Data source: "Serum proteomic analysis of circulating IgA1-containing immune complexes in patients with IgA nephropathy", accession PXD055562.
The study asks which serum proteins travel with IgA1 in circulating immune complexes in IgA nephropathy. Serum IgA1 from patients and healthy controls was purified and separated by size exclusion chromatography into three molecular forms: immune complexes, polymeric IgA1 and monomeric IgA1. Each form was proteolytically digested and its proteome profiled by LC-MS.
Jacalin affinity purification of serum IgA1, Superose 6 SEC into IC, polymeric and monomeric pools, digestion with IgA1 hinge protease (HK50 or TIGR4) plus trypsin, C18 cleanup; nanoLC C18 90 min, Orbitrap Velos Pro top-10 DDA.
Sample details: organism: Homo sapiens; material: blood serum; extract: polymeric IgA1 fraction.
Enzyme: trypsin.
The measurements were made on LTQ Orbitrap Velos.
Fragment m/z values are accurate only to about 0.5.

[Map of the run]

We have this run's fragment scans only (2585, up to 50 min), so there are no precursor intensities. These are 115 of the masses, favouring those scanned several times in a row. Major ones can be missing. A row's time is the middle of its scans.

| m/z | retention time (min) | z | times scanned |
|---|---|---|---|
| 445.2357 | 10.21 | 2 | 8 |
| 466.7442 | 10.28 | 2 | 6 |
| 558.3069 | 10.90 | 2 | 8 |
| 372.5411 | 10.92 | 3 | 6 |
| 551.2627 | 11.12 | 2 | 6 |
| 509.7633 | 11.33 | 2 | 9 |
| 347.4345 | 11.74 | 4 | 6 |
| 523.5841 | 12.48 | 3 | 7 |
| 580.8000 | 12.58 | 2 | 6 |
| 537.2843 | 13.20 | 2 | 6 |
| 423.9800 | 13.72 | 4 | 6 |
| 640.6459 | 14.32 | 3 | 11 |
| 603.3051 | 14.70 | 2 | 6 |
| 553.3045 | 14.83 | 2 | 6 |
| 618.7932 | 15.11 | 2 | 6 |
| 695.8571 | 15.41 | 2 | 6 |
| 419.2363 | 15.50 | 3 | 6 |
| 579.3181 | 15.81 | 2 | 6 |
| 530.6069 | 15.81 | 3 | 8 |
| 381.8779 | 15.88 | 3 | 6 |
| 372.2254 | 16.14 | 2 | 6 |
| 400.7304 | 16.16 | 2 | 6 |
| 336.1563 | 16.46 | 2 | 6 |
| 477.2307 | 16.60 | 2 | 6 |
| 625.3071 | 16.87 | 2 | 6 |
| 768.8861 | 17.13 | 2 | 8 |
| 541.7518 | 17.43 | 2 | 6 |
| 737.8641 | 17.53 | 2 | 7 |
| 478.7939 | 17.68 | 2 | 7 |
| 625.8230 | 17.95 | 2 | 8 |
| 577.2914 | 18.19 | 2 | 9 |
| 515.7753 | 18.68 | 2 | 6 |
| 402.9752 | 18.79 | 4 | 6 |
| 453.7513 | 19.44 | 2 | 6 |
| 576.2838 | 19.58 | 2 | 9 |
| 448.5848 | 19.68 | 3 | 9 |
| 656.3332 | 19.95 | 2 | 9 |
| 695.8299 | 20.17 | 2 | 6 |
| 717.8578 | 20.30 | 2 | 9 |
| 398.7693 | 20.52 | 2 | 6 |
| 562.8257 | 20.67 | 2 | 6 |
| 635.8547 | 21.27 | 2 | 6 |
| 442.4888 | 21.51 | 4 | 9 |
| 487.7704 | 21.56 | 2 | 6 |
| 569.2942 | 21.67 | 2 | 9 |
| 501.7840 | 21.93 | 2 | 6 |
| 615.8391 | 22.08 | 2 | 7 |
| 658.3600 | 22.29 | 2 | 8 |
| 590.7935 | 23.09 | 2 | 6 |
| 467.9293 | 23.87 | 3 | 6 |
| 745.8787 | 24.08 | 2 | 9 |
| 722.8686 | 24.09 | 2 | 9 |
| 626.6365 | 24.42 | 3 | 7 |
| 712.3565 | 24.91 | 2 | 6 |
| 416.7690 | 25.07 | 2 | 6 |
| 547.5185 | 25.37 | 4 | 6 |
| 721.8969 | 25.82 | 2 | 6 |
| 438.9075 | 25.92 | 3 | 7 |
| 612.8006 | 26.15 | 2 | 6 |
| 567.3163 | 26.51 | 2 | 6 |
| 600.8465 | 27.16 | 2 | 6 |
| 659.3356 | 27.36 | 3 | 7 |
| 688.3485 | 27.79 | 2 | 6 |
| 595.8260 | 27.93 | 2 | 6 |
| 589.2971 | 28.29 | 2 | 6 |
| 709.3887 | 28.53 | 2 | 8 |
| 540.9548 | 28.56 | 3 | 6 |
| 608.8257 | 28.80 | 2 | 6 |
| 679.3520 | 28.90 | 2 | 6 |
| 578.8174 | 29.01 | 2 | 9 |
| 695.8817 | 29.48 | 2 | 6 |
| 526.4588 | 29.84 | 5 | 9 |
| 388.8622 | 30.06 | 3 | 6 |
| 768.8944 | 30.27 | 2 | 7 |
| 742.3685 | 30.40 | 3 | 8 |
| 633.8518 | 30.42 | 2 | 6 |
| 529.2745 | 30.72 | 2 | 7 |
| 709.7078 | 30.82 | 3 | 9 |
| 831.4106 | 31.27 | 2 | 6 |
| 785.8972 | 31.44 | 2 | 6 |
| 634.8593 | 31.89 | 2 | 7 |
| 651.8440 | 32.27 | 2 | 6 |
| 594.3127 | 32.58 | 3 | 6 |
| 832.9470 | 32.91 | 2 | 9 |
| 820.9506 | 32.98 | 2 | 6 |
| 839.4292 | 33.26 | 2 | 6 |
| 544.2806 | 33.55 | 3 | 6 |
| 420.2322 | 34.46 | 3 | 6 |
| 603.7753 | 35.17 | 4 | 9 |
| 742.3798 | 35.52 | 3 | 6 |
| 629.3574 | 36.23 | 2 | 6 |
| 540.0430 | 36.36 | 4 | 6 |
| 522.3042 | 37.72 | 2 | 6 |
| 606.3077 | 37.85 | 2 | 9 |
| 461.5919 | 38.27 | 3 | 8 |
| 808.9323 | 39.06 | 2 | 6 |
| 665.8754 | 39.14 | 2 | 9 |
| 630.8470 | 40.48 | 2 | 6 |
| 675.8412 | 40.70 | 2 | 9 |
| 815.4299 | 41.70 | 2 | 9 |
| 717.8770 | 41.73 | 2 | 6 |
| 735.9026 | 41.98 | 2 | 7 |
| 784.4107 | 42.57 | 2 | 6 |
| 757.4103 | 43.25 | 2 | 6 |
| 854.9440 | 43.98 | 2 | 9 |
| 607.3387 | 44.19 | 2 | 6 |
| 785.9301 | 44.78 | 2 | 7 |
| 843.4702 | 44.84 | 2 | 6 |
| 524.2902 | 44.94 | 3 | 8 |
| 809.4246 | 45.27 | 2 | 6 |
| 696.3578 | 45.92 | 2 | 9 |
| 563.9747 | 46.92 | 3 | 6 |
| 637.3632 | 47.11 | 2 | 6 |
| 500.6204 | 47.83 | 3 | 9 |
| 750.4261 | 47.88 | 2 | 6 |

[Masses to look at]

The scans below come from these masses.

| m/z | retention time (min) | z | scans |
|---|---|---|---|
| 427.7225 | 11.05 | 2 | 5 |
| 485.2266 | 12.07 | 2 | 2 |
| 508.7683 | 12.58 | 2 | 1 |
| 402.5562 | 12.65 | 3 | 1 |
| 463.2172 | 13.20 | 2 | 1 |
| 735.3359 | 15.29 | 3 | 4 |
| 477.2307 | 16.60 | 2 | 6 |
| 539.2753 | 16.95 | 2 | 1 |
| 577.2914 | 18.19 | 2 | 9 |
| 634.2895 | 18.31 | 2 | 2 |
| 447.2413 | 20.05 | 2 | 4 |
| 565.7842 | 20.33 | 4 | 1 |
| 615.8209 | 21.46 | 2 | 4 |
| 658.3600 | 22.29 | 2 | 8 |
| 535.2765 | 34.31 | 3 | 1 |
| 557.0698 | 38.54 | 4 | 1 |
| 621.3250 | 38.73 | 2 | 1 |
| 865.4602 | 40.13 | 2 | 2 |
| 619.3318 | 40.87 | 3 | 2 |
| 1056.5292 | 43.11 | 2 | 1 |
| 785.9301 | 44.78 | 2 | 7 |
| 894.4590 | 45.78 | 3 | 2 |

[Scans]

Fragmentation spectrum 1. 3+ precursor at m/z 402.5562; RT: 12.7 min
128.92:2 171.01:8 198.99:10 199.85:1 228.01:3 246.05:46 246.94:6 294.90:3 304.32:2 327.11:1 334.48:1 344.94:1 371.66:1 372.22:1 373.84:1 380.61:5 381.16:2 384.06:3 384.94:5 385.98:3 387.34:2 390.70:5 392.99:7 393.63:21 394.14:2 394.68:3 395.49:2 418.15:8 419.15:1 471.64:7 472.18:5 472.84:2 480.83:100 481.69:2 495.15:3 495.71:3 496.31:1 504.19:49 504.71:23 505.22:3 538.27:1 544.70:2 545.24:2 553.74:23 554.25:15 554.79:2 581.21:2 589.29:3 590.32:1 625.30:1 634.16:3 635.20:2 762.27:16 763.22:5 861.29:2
Ion assignments:
y2 +VK	246.05
y4 +GD	418.15
y9(2+)	504.19
y10(2+) +V	553.74
b2 +VV	198.99
b9(2+)	480.83
y1-H2O	128.92
y2-H2O	228.01
a2	171.01
y4 M+1	419.15
Candidates:
* VVKPNSYGDVK (99%)

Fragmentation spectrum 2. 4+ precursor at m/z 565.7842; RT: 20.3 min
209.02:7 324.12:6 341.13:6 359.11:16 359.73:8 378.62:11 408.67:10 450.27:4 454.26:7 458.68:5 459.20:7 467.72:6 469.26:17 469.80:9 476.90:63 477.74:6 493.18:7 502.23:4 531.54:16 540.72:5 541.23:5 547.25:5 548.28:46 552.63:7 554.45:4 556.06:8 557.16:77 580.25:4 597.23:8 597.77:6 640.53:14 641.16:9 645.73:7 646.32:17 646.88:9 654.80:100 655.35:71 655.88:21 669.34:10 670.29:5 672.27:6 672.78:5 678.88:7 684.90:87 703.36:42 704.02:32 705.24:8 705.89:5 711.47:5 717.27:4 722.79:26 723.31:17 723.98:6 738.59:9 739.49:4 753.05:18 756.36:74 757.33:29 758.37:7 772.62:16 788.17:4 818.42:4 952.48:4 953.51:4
Ion assignments:
y3 +GHK	341.13
y4 +I	454.26
y6 +SQ	669.34
y7 +S	756.36
y7(2+)	378.62
y9 +PV	952.48
y9(2+)	476.90
y12(2+) +YID	672.27
y13(2+) +T	722.79
y14(2+) +V	772.62
y19(3+)	684.90
b2 +AH	209.02
b3 +D	324.12
b6 +QGA	580.25
b7 +H	717.27
b7(2+)	359.11
b8(2+) +V	408.67
b10(2+) +TY	540.72
b12(2+) +ID	654.80
b13(2+) +P	703.36
b13(3+)	469.26
b14(2+) +V	753.05
b15(3+) or b10-H2O(2+)	531.54
b11(2+) or b17-H2O(3+)	597.23
y6 M+1	670.29
y7 M+1	757.33
Candidates:
* AHDQGAHVTYIDPVSSQIGHK (99%)

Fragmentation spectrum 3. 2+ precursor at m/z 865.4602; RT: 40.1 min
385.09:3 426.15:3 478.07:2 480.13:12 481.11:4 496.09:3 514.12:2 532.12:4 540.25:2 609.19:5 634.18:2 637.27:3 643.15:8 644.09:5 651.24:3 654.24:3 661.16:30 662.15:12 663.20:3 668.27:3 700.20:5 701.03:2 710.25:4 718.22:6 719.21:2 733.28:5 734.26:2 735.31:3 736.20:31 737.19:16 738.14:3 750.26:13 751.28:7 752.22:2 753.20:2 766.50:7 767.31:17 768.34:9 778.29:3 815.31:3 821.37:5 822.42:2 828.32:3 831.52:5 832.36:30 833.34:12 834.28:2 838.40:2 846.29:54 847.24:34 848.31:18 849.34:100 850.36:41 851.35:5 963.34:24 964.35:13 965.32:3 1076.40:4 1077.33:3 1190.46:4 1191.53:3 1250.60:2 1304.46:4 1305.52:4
Ion assignments:
y4	480.13
y5 +E	609.19
y6 +T	710.25
y9 +VPG	963.34
y10 +L	1076.40
y11 +N	1190.46
y12 +N	1304.46
b4	426.15
b5 +N	540.25
b6 +N	654.24
b12	1250.60
y8-H2O	846.29
b6-NH3	637.27
b8-NH3	849.34
a8	838.40
b7-NH3 or y7-NH3	750.26
b7 or y7	767.31
y4 M+1	481.11
y8-H2O M+1	847.24
b8-NH3 M+1	850.36
y9 M+1	964.35
y10 M+1	1077.33
y11 M+1	1191.53
Candidates:
* VVNLNNLVPGTEFEGK (99%)

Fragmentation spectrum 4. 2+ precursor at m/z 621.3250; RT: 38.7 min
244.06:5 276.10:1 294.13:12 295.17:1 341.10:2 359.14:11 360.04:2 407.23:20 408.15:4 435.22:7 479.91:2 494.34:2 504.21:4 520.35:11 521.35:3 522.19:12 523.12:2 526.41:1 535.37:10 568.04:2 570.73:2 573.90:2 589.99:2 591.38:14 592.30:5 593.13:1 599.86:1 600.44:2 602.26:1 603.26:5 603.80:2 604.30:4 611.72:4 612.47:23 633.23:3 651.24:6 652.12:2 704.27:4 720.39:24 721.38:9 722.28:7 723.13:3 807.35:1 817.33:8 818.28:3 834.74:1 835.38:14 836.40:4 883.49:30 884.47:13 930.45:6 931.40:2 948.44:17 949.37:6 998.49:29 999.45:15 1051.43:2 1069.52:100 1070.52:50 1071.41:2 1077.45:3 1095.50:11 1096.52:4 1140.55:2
Ion assignments:
y2 +FK	294.13
y3 +L	407.23
y4 +L	520.35
y5 +A	591.38
y6 +E	720.39
y7 +Y	883.49
y8 +D	998.49
y9 +A	1069.52
y9(2+)	535.37
y10 +A	1140.55
b3 +TAA	244.06
b4 +D	359.14
b5 +Y	522.19
b6 +E	651.24
b7 +A	722.28
b8 +L	835.38
b9 +L	948.44
b10 +F	1095.50
b5-H2O	504.21
b6-H2O	633.23
b7-H2O	704.27
b8-H2O	817.33
b9-H2O	930.45
b10-H2O	1077.45
precursor-H2O(2+)	612.47
b4 M+1	360.04
y3 M+1	408.15
y4 M+1	521.35
b5 M+1	523.12
y5 M+1	592.30
b6 M+1	652.12
y6 M+1	721.38
b7 M+1	723.13
b8-H2O M+1	818.28
b8 M+1	836.40
y7 M+1	884.47
b9-H2O M+1	931.40
b9 M+1	949.37
y8 M+1	999.45
y9 M+1	1070.52
b10 M+1	1096.52
Candidates:
* TAADYEALLFK (99%)

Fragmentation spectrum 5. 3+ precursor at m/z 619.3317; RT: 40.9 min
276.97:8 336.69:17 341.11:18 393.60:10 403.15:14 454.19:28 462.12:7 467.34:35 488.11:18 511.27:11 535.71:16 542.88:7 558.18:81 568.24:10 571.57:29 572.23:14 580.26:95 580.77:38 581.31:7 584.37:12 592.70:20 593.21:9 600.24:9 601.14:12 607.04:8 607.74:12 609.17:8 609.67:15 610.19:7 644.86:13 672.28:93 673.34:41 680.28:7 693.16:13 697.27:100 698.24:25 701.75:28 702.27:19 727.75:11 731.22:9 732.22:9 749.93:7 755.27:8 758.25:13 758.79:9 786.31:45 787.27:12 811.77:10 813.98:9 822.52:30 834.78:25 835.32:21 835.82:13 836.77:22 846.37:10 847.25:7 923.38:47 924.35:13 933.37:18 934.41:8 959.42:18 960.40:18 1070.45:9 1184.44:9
Ion assignments:
y6	672.28
y6(2+)	336.69
y7 +N	786.31
y7(2+)	393.60
y8 +F	933.37
y8(2+)	467.34
y10(2+) +PE	580.26
y11(2+) +E	644.86
y13(2+) +GG	701.75
y14(2+) +L	758.25
y15(2+) +Q	822.52
b3 +IVQ	341.11
b4 +L	454.19
b5 +G	511.27
b6 +G	568.24
b7 +E	697.27
b9 +PE	923.38
b9(2+)	462.12
b10 +F	1070.45
b10(2+)	535.71
b11 +N	1184.44
b11(2+)	592.70
b14(2+) +PDL	755.27
b15(2+) +L	811.77
y5-NH3	558.18
b7-NH3	680.28
b16-H2O(2+)	846.37
b7 M+1	698.24
y7 M+1	787.27
b9 M+1	924.35
y8 M+1	934.41
Candidates:
* IVQLGGEPEFNPDLLSK (99%)

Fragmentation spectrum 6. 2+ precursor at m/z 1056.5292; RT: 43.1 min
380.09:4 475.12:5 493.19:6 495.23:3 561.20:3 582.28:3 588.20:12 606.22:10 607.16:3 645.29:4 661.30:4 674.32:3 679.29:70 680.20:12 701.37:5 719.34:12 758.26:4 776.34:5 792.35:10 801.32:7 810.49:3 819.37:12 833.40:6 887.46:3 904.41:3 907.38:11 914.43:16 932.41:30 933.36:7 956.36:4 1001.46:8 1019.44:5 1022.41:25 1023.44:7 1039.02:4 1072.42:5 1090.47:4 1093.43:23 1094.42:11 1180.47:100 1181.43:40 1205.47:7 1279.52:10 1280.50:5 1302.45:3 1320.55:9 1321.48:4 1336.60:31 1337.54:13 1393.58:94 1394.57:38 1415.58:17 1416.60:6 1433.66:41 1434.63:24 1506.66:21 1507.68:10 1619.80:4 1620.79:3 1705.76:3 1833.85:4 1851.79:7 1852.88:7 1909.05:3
Ion assignments:
y5	495.23
y6 +S	582.28
y7 +P	679.29
y8 +L	792.35
y9 +D	907.38
y10 +D	1022.41
y11 +A	1093.43
y12 +S	1180.47
y13 +V	1279.52
y14 +G	1336.60
y15 +G	1393.58
y16 +I	1506.66
y17 +L	1619.80
y17(2+)	810.49
y19(2+) +EY	956.36
b4	493.19
b5 +L	606.22
b6 +I	719.34
b7 +G	776.34
b8 +G	833.40
b9 +V	932.41
b10 +S	1019.44
b11 +A	1090.47
b12 +D	1205.47
b13 +D	1320.55
b14 +L	1433.66
b18	1851.79
y7-H2O	661.30
y17-H2O(2+)	801.32
b4-H2O	475.12
b5-H2O	588.20
b6-H2O	701.37
b7-H2O	758.26
b9-H2O	914.43
b10-H2O	1001.46
b11-H2O	1072.42
b13-H2O	1302.45
b14-H2O	1415.58
b18-H2O	1833.85
a9	904.41
b5 M+1	607.16
y7 M+1	680.20
b9 M+1	933.36
y10 M+1	1023.44
y11 M+1	1094.42
y12 M+1	1181.43
y13 M+1	1280.50
b13 M+1	1321.48
y14 M+1	1337.54
y15 M+1	1394.57
b14-H2O M+1	1416.60
b14 M+1	1434.63
y16 M+1	1507.68
y17 M+1	1620.79
b18 M+1	1852.88
Candidates:
* ISEYLIGGVSADDLPSSFGGK (99%)

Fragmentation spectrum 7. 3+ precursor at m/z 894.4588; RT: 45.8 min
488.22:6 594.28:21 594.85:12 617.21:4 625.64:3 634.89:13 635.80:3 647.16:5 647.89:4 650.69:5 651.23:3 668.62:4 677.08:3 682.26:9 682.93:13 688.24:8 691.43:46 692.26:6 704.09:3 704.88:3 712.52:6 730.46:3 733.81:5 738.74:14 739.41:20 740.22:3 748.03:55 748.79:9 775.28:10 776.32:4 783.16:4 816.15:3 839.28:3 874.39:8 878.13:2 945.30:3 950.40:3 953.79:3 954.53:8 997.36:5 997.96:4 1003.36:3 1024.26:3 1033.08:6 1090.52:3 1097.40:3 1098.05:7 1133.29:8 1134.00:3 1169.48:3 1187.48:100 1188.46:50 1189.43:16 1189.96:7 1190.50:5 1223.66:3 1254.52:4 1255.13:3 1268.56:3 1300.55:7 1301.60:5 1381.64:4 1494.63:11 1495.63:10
Ion assignments:
y4	488.22
y5 +E	617.21
y6 +A	688.24
y7 +S	775.28
y8 +V	874.39
y9 +E	1003.36
y10 +S	1090.52
y11 +P	1187.48
y11(2+)	594.28
y12 +L	1300.55
y12(2+)	650.69
b12	1268.56
b12(2+)	634.89
b13 +L	1381.64
b13(2+)	691.43
b14 +L	1494.63
b14(2+)	748.03
b18(2+)	953.79
b19(2+) +S	997.36
b20(2+) +A	1033.08
b21(2+) +E	1097.40
b22(2+) +A	1133.29
y11-H2O	1169.48
b13-H2O(2+)	682.26
b14-H2O(2+)	738.74
y7 M+1	776.32
y11 M+1	1188.46
y12 M+1	1301.60
b14 M+1	1495.63
Candidates:
* IAMHVAASNPEFLLPSEVSAEAIER (99%)

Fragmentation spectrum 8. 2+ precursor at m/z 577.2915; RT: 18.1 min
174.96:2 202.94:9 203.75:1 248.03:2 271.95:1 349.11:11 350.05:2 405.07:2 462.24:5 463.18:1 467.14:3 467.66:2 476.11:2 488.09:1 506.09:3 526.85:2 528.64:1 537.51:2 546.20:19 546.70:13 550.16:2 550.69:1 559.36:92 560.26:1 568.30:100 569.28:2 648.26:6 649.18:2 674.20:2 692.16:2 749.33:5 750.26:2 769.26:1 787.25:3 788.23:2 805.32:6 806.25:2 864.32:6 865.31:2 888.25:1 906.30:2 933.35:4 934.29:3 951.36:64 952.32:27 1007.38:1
Ion assignments:
y2 +TK	248.03
y3 +T	349.11
y4 +I	462.24
y5 +W	648.26
y6 +T	749.33
y7 +D	864.32
y8 +S	951.36
y9(2+) +T	526.85
b2 +TT	202.94
b4 +SD	405.07
b5 +T	506.09
b6 +W	692.16
b7 +I	805.32
b8 +T	906.30
b9 +T	1007.38
y8-H2O	933.35
y8-H2O(2+)	467.14
b5-H2O	488.09
b6-H2O	674.20
b7-H2O	787.25
a2	174.96
precursor-H2O(2+)	568.30
y3 M+1	350.05
y4 M+1	463.18
y5 M+1	649.18
y6 M+1	750.26
b7-H2O M+1	788.23
b7 M+1	806.25
y7 M+1	865.31
y8 M+1	952.32
Candidates:
* TTSDTWITTK (99%)

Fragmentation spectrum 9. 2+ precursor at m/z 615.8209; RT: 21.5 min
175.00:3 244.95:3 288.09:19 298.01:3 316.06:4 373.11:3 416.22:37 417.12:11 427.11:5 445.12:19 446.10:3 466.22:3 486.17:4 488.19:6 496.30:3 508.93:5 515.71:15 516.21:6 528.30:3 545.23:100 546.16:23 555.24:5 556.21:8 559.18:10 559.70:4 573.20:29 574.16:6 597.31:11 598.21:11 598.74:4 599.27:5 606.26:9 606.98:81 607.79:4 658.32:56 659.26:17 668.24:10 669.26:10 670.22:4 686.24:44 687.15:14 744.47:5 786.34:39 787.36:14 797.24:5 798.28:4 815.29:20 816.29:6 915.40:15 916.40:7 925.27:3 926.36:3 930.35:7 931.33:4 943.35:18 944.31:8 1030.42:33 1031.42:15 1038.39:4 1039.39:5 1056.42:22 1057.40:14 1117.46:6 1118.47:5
Ion assignments:
y1 +R	175.00
y3 +QL	416.22
y4 +E	545.23
y5 +I	658.32
y6 +Q	786.34
y7 +E	915.40
y8 +D	1030.42
y8(2+)	515.71
y9 +S	1117.46
y9(2+)	559.18
b3 +LSD	316.06
b4 +E	445.12
b5 +Q	573.20
b6 +I	686.24
b7 +E	815.29
b8 +Q	943.35
b9 +L	1056.42
b3-H2O	298.01
b4-H2O	427.11
b5-H2O	555.24
b5-NH3	556.21
b6-H2O	668.24
b6-NH3	669.26
b7-H2O	797.24
b8-H2O	925.27
b9-H2O	1038.39
b9-NH3	1039.39
y2 or a3	288.09
precursor-H2O(2+)	606.98
b4 M+1	446.10
y4 M+1	546.16
b5 M+1	574.16
y5 M+1	659.26
b6-NH3 M+1	670.22
b6 M+1	687.15
y6 M+1	787.36
b7 M+1	816.29
y7 M+1	916.40
b8 M+1	944.31
y8 M+1	1031.42
b9 M+1	1057.40
y9 M+1	1118.47
Candidates:
* LSDEQIEQLR (99%)

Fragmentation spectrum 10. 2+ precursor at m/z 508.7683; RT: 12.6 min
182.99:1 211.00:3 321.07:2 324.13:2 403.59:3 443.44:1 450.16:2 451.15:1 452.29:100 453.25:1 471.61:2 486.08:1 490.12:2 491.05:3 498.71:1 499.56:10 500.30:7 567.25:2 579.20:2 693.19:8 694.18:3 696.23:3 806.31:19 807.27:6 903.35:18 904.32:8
Ion assignments:
y3 +SSK	321.07
y4 +E	450.16
y5 +E	579.20
y6 +N	693.19
y7 +L	806.31
y7(2+)	403.59
y8 +P	903.35
y8(2+)	452.29
b2 +IP	211.00
b3 +L	324.13
b5 +NE	567.25
b6 +E	696.23
precursor-H2O(2+)	499.56
y6 M+1	694.18
y7 M+1	807.27
y8 M+1	904.32
Candidates:
* IPLNEESSK (99%)

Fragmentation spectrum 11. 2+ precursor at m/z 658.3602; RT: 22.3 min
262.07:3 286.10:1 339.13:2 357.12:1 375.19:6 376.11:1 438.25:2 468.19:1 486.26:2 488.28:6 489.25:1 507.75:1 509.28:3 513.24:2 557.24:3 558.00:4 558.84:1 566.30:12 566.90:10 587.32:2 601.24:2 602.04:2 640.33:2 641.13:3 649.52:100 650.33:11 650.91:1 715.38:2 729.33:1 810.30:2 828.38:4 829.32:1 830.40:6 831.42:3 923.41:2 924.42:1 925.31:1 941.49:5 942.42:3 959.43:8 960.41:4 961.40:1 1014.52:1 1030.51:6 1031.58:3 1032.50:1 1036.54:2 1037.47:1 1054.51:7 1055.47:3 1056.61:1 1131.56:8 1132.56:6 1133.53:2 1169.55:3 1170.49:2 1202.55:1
Ion assignments:
y2 +DK	262.07
y3 +L	375.19
y4 +L	488.28
y5 +V	587.32
y6 +Q	715.38
y7 +D	830.40
y8 +E	959.43
y9 +A	1030.51
y10 +T	1131.56
y10(2+)	566.30
y11(2+) +A	602.04
b6	601.24
b7 +Q	729.33
b8 +V	828.38
b10 +LL	1054.51
b11 +D	1169.55
y10-H2O(2+)	557.24
b10-H2O	1036.54
precursor-H2O(2+)	649.52
y3 M+1	376.11
y4 M+1	489.25
b8 M+1	829.32
y7 M+1	831.42
y8 M+1	960.41
y9 M+1	1031.58
b10 M+1	1055.47
y10 M+1	1132.56
b11 M+1	1170.49
Candidates:
* IATAEDQVLLDK (99%)

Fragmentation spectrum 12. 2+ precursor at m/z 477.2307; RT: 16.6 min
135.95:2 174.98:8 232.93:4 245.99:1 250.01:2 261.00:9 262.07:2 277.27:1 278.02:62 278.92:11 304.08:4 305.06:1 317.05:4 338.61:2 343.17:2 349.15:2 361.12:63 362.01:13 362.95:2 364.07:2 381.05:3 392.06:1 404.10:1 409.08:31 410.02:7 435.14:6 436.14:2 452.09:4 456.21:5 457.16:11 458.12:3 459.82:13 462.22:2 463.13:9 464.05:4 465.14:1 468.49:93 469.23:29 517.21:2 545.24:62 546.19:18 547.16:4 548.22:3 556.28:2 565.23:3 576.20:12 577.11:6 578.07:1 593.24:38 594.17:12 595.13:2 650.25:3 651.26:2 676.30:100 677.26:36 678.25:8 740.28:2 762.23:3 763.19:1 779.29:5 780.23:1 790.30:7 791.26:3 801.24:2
Ion assignments:
y1 +R	174.98
y2 +E	304.08
y3 +G	361.12
y5 +AL	545.24
y6 +M	676.30
y6(2+)	338.61
y7 +N	790.30
b2 +YN	278.02
b3 +M	409.08
b5 +AL	593.24
b6 +G	650.25
b7 +E	779.29
y4-H2O	456.21
y4-NH3	457.16
b2-NH3	261.00
b4-H2O	462.22
b4-NH3	463.13
b5-NH3	576.20
b7-NH3	762.23
a2	250.01
a3	381.05
a4	452.09
a5	565.23
precursor-H2O(2+)	468.49
y3 M+1	362.01
b3 M+1	410.02
y4-NH3 M+1	458.12
b4-NH3 M+1	464.05
y5 M+1	546.19
b5-NH3 M+1	577.11
b5 M+1	594.17
b6 M+1	651.26
y6 M+1	677.26
b7-NH3 M+1	763.19
b7 M+1	780.23
y7 M+1	791.26
Candidates:
* YNMALGER (99%)

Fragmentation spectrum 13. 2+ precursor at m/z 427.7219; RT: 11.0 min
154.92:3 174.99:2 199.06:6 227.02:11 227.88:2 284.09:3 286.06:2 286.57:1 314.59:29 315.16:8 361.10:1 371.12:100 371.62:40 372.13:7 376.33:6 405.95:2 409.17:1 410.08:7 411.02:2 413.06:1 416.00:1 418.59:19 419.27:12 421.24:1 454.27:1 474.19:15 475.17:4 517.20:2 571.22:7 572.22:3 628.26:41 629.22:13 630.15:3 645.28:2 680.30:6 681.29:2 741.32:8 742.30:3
Ion assignments:
y1 +R	174.99
y5	571.22
y5(2+)	286.06
y6 +G	628.26
y6(2+)	314.59
b2 +PE	227.02
b3 +G	284.09
b7	680.30
a2	199.06
precursor-H2O(2+)	418.59
y5 M+1	572.22
y6 M+1	629.22
b7 M+1	681.29
Candidates:
* PEGLEGPR (45%)
* EPGPTTPR (15%)
* none of these (40%)
The fragments do not clearly separate these candidates.

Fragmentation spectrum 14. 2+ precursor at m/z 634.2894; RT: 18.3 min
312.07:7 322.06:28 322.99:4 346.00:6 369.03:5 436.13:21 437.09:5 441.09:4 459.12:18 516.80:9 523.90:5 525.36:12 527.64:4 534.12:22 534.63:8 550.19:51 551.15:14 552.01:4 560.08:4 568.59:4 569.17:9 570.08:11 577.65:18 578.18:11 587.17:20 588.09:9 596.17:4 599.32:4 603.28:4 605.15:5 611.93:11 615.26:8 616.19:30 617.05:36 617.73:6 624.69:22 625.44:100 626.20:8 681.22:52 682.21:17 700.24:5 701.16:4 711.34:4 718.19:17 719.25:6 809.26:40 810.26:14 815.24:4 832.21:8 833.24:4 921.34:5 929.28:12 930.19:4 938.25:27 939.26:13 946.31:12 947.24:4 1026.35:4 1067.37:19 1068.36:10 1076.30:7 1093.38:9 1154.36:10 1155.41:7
Ion assignments:
y2 +FR	322.06
y3 +N	436.13
y4 +N	550.19
y5 +M	681.22
y6 +Q	809.26
y7 +E	938.25
y8 +E	1067.37
y8(2+)	534.12
y9 +S	1154.36
y9(2+)	577.65
b4	459.12
b5 +Q	587.17
b6 +M	718.19
b7 +N	832.21
b8 +N	946.31
b9 +F	1093.38
y7-NH3	921.34
b3-H2O	312.07
b4-H2O	441.09
b5-H2O	569.17
b5-NH3	570.08
b6-H2O	700.24
b7-NH3	815.24
b8-NH3	929.28
b9-NH3	1076.30
precursor-H2O(2+)	625.44
y3 M+1	437.09
y4 M+1	551.15
b5 M+1	588.09
y5 M+1	682.21
b6 M+1	719.25
y6 M+1	810.26
b7 M+1	833.24
b8-NH3 M+1	930.19
y7 M+1	939.26
b8 M+1	947.24
y8 M+1	1068.36
y9 M+1	1155.41
Candidates:
* ISEEQMNNFR (99%)

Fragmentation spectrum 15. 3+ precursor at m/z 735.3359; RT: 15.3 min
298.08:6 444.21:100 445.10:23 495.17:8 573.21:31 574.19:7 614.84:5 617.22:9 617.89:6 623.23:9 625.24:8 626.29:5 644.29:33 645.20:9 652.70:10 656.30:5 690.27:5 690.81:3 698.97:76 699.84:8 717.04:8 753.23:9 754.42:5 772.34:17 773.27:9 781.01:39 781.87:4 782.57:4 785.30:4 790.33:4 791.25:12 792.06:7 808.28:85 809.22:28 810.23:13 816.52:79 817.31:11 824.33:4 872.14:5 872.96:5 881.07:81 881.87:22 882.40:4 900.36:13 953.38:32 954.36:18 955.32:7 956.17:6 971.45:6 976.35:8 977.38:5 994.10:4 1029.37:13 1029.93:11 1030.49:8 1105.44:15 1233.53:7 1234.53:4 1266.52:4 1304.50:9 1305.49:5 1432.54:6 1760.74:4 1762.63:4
Ion assignments:
y4	444.21
y5 +E	573.21
y6 +A	644.29
y7 +Q	772.34
y8 +Q	900.36
y9 +A	971.45
y12(2+) +EGA	614.84
y14(2+) +PA	698.97
b4	495.17
b5 +Q	623.23
b7 +GQ	808.28
b9 +PA	976.35
b10 +E	1105.44
b12 +GA	1233.53
b12(2+)	617.22
b13 +A	1304.50
b13(2+)	652.70
b14 +Q	1432.54
b14(2+)	717.04
b15(2+) +Q	781.01
b16(2+) +A	816.52
b17 +E	1760.74
b17(2+)	881.07
b19(2+) +PE	994.10
b20(2+) +A	1029.37
y8-H2O	882.40
b7-H2O	790.33
b7-NH3 or y16(2+)	791.25
y4 M+1	445.10
y5 M+1	574.19
y6 M+1	645.20
y7 M+1	773.27
b7 M+1	809.22
b9 M+1	977.38
b12 M+1	1234.53
b13 M+1	1305.49
Candidates:
* MYAEQGQPAEGAAQQAEPEAK (90%)
* MYAEQGQPADAAAQQAEPEAK (10%)
The fragments do not clearly separate these candidates.

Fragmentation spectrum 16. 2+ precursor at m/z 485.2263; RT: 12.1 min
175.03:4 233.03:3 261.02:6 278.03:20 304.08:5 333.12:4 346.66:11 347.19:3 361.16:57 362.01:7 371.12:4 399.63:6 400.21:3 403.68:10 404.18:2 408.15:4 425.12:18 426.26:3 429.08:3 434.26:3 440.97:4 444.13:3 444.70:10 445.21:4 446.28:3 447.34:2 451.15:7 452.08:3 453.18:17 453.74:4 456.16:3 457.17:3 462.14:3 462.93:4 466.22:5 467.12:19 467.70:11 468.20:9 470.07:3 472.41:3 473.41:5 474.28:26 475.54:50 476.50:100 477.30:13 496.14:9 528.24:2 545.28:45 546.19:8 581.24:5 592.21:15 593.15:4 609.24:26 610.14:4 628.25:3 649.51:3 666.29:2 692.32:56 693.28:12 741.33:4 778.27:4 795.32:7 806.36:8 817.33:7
Compared with scan 12, the neutral mass is about 15.99 Da heavier. The peaks in common include that scan's b2, y1, y2, y3 and y5. Moved by the same mass: that scan's b3 to 425.12, b5 to 609.24, b6 to 666.29, b7 to 795.32, y6 to 692.32.
Ion assignments:
y1 +R	175.03
y2 +E	304.08
y3 +G	361.16
y4 +L	474.28
y5 +A	545.28
y6 +M[Oxidation]	692.32
y6(2+)	346.66
y7 +N	806.36
y7(2+)	403.68
b2 +YN	278.03
b3 +M[Oxidation]	425.12
b4 +A	496.14
b5 +L	609.24
b6 +G	666.29
b7 +E	795.32
y4-H2O	456.16
y5-NH3	528.24
b2-NH3	261.02
b3-NH3	408.15
b5-NH3	592.21
b7-NH3	778.27
a5	581.24
precursor-H2O(2+)	476.50
y3 M+1	362.01
b3 M+1	426.26
y5 M+1	546.19
b5-NH3 M+1	593.15
b5 M+1	610.14
y6 M+1	693.28
Candidates:
* YNM[Oxidation]ALGER (99%)

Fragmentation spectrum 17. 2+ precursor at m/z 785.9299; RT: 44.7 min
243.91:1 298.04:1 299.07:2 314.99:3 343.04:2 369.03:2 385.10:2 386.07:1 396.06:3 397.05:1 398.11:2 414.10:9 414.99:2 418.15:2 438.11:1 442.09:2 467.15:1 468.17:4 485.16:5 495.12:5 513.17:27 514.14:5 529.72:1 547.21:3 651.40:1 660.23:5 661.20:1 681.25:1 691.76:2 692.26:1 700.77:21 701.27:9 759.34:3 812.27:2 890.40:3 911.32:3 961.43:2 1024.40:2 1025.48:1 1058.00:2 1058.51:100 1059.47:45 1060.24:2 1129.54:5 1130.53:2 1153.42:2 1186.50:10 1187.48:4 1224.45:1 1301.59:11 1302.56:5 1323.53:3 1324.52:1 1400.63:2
Ion assignments:
y4	418.15
y5 +E	547.21
y6 +L	660.23
y7 +V	759.34
y8 +M	890.40
y10 +PA	1058.51
y11 +A	1129.54
y12 +G	1186.50
y13 +D	1301.59
y14 +V	1400.63
y14(2+)	700.77
b4	385.10
b5 +G	442.09
b6 +A	513.17
b8 +PA	681.25
b9 +M	812.27
b10 +V	911.32
b11 +L	1024.40
b12 +E	1153.42
b14 +AV	1323.53
y14-H2O(2+)	691.76
b6-H2O	495.12
a5	414.10
a6	485.16
b6 M+1	514.14
y6 M+1	661.20
b11 M+1	1025.48
y10 M+1	1059.47
y11 M+1	1130.53
y12 M+1	1187.48
y13 M+1	1302.56
b14 M+1	1324.52
Candidates:
* AVVDGAPAMVLEAVTK (99%)

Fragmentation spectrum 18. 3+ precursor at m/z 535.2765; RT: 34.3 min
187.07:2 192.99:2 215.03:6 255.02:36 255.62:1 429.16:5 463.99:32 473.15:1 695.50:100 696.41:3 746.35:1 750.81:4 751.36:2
Ion assignments:
y12(2+)	695.50
b2 +IT	215.03
y12(3+) or b9(2+)	463.99
Candidates:
* ITPQSGDDLFVHFK (60%)
* none of these (40%)

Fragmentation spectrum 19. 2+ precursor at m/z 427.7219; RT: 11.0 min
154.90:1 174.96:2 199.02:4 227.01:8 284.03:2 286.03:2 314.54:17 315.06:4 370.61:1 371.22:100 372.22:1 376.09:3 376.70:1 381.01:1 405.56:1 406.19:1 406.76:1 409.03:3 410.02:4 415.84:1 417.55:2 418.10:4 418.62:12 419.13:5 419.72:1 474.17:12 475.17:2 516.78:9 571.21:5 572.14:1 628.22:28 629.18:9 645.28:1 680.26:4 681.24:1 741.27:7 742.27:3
Ion assignments:
y5	571.21
y5(2+)	286.03
y6 +G	628.22
y6(2+)	314.54
b2 +PE	227.01
b3 +G	284.03
b7	680.26
a2	199.02
precursor-H2O(2+)	418.62
y5 M+1	572.14
y6 M+1	629.18
b7 M+1	681.24
Candidates:
* PEGLEGPR (35%)
* EPGPTTPR (25%)
* none of these (40%)
The fragments do not clearly separate these candidates.

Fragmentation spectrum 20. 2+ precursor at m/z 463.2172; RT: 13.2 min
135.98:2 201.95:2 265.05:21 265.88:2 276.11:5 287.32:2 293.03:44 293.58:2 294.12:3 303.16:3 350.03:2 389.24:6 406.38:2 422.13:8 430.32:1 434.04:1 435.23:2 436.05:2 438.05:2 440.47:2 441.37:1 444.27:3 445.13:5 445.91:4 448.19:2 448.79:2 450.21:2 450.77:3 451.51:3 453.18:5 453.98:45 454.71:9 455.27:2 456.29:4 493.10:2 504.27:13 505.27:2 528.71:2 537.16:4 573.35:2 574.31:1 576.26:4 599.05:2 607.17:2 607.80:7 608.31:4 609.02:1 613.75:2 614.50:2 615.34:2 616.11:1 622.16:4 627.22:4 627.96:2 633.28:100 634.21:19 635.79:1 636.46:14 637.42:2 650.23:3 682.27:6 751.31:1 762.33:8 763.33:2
Ion assignments:
y2 +TR	276.11
y3 +L	389.24
y4 +D	504.27
y5 +E	633.28
y6 +E	762.33
b2 +YE	293.03
b3 +E	422.13
b4 +D	537.16
b5 +L	650.23
a2	265.05
precursor-H2O(2+)	453.98
y4 M+1	505.27
y5 M+1	634.21
y6 M+1	763.33
Candidates:
* YEEDLTR (99%)

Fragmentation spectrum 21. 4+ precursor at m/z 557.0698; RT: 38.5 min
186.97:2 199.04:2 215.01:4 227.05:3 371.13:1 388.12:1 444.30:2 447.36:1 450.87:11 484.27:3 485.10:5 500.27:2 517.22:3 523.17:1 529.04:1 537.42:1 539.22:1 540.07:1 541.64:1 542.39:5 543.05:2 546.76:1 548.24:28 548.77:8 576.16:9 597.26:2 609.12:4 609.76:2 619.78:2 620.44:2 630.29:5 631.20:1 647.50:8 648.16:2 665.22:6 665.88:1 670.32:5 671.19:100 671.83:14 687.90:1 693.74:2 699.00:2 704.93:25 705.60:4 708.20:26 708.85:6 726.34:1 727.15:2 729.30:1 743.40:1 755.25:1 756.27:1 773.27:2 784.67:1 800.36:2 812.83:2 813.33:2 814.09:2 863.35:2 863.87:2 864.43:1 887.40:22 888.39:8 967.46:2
Ion assignments:
y11(2+)	619.78
y12(2+) +T	670.32
y15(2+) +GDL	812.83
y15(3+)	542.39
y16(3+) +T	576.16
y17(3+) +V	609.12
y18(3+) +D	647.50
y20(3+) +TA	704.93
b2 +LT	215.01
b14-H2O(2+)	705.60
Candidates:
* LTADVTGDLTFHGVTKPILVK (99%)

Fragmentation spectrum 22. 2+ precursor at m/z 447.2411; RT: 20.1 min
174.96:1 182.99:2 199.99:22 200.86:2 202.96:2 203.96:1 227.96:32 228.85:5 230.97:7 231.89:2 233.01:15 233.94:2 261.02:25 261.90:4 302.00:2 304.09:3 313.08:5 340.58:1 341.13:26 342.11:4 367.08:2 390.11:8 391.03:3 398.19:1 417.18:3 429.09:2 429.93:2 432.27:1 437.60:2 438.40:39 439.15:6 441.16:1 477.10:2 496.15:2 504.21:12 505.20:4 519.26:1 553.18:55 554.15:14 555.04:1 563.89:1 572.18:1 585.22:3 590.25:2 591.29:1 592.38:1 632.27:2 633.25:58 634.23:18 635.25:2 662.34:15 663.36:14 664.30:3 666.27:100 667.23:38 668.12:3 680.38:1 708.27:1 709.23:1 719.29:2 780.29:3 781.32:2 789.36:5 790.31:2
Ion assignments:
y2 +ER	304.09
y3 +I	417.18
y4 +S	504.21
y5 +E	633.25
y6 +F	780.29
b2 +LF	261.02
b3 +E	390.11
b5 +SI	590.25
a2	233.01
precursor-H2O(2+)	438.40
y4 M+1	505.20
y5 M+1	634.23
y6 M+1	781.32
Candidates:
* LFESIER (99%)

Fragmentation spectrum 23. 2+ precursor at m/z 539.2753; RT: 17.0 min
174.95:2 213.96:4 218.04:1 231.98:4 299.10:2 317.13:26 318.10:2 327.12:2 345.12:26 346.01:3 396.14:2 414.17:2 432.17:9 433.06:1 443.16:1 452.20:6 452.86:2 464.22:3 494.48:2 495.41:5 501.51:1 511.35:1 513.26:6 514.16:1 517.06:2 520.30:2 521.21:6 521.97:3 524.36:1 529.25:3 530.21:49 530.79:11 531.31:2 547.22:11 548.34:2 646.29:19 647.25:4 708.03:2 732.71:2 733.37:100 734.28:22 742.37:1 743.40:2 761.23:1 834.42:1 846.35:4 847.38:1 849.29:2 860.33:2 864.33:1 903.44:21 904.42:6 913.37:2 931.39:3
Ion assignments:
y3 +VAK	317.13
y5 +DD	547.22
y7 +SV	733.37
y8 +I	846.35
y9 +G	903.44
y9(2+)	452.20
b2 +SS	174.95
b3 +G	231.98
b4 +I	345.12
b9	860.33
b10 +A	931.39
y3-H2O	299.10
y5-H2O	529.25
b3-H2O	213.96
b6-H2O	513.26
b8-H2O	743.40
y4 or b5	432.17
y6 or b7	646.29
precursor-H2O(2+)	530.21
b6-H2O M+1	514.16
y5 M+1	548.34
y7 M+1	734.28
y8 M+1	847.38
y9 M+1	904.42
Candidates:
* SSGISVDDVAK (99%)

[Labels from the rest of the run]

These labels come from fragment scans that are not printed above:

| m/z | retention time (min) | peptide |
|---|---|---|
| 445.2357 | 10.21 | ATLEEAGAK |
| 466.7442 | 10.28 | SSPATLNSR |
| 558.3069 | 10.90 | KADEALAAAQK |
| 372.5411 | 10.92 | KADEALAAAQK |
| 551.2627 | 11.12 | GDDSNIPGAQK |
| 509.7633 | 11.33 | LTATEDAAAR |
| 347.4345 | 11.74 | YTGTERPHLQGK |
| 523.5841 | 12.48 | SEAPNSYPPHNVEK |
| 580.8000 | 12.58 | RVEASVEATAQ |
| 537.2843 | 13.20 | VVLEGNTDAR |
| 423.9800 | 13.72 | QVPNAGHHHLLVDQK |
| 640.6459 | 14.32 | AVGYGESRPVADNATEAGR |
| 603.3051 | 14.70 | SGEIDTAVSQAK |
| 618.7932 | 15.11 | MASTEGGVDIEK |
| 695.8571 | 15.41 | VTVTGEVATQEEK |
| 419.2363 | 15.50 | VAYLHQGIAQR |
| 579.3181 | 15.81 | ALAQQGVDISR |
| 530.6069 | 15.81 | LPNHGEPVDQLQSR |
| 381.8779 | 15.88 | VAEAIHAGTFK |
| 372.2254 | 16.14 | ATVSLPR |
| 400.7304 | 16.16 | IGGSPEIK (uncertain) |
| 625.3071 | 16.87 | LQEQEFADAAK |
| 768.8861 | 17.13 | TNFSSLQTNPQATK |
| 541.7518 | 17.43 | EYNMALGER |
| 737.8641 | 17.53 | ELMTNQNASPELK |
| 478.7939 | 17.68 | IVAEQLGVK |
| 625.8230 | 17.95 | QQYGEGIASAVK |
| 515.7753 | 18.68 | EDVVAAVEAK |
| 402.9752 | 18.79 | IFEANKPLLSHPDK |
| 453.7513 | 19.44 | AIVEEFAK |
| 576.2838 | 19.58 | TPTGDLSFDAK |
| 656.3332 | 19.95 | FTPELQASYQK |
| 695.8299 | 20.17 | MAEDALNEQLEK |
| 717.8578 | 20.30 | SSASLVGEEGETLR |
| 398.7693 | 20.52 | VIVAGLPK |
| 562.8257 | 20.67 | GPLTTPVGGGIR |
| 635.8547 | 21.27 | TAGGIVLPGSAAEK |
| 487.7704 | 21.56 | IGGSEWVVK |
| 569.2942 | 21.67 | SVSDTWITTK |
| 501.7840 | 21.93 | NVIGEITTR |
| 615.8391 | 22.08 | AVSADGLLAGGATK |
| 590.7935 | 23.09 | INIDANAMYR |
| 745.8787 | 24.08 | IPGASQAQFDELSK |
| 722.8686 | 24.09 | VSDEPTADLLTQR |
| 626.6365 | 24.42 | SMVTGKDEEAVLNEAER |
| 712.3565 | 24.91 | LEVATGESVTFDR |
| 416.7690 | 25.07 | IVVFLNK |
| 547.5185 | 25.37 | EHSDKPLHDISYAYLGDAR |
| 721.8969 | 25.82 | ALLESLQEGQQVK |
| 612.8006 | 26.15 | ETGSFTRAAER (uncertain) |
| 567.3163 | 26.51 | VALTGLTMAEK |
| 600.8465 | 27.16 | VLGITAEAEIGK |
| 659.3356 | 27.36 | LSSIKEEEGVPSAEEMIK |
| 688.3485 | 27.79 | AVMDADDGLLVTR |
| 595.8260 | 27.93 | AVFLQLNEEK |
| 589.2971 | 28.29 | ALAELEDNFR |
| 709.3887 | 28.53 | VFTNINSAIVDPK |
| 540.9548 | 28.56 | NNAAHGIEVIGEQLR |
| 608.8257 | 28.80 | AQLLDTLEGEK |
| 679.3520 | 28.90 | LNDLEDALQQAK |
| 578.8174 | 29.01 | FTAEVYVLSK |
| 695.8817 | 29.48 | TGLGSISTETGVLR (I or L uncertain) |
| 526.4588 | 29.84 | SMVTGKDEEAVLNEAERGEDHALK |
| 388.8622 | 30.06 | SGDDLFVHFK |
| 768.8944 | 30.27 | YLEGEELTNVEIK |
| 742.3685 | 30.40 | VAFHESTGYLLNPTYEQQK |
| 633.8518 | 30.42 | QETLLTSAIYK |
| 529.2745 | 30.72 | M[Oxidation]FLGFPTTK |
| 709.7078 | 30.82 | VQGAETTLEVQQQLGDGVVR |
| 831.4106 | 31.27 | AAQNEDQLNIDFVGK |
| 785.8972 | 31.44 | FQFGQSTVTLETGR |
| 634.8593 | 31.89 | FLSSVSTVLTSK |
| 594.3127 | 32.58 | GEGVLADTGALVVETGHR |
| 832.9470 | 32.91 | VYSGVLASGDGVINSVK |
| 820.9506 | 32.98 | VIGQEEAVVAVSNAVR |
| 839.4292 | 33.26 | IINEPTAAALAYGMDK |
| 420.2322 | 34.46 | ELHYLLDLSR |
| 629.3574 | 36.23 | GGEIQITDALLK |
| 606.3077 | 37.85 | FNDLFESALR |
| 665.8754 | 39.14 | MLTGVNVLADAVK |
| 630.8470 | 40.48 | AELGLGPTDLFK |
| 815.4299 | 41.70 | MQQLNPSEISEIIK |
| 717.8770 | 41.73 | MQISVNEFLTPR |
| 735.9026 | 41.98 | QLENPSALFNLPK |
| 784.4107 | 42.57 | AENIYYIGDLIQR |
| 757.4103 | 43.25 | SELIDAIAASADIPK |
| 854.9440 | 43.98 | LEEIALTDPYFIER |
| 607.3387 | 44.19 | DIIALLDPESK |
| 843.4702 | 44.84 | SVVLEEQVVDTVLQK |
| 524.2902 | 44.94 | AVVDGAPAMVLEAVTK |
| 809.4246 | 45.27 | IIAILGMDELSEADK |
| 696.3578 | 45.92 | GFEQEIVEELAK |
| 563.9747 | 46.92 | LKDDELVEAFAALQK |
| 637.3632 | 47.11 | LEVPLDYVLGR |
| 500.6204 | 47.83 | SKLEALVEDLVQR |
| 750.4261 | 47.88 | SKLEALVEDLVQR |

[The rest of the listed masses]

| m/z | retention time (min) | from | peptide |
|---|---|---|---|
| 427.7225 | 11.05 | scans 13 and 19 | PEGLEGPR (only a guess) |
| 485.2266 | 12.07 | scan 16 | YNM[Oxidation]ALGER |
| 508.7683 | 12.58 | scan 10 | IPLNEESSK |
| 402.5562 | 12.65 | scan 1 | VVKPNSYGDVK |
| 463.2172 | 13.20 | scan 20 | YEEDLTR |
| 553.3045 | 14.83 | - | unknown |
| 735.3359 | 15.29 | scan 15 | MYAEQGQPAEGAAQQAEPEAK |
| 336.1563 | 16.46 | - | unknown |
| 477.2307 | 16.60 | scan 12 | YNMALGER |
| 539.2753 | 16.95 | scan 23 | SSGISVDDVAK |
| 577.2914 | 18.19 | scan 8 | TTSDTWITTK |
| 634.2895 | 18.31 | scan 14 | ISEEQMNNFR |
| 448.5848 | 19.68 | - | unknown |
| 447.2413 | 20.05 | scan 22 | LFESIER |
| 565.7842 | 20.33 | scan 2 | AHDQGAHVTYIDPVSSQIGHK |
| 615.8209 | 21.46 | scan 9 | LSDEQIEQLR |
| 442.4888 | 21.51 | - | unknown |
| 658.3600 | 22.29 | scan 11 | IATAEDQVLLDK |
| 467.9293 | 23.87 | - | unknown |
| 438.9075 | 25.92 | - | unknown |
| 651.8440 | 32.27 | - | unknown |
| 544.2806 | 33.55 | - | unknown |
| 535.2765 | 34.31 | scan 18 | ITPQSGDDLFVHFK (uncertain) |
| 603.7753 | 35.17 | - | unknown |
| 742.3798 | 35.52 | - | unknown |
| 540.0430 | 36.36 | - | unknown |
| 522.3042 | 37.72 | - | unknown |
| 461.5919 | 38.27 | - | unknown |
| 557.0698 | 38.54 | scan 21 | LTADVTGDLTFHGVTKPILVK |
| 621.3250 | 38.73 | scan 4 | TAADYEALLFK |
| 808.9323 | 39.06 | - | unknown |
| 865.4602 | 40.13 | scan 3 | VVNLNNLVPGTEFEGK |
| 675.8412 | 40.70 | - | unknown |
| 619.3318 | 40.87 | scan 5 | IVQLGGEPEFNPDLLSK |
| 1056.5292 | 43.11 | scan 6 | ISEYLIGGVSADDLPSSFGGK |
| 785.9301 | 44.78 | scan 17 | AVVDGAPAMVLEAVTK |
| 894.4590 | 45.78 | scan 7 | IAMHVAASNPEFLLPSEVSAEAIER |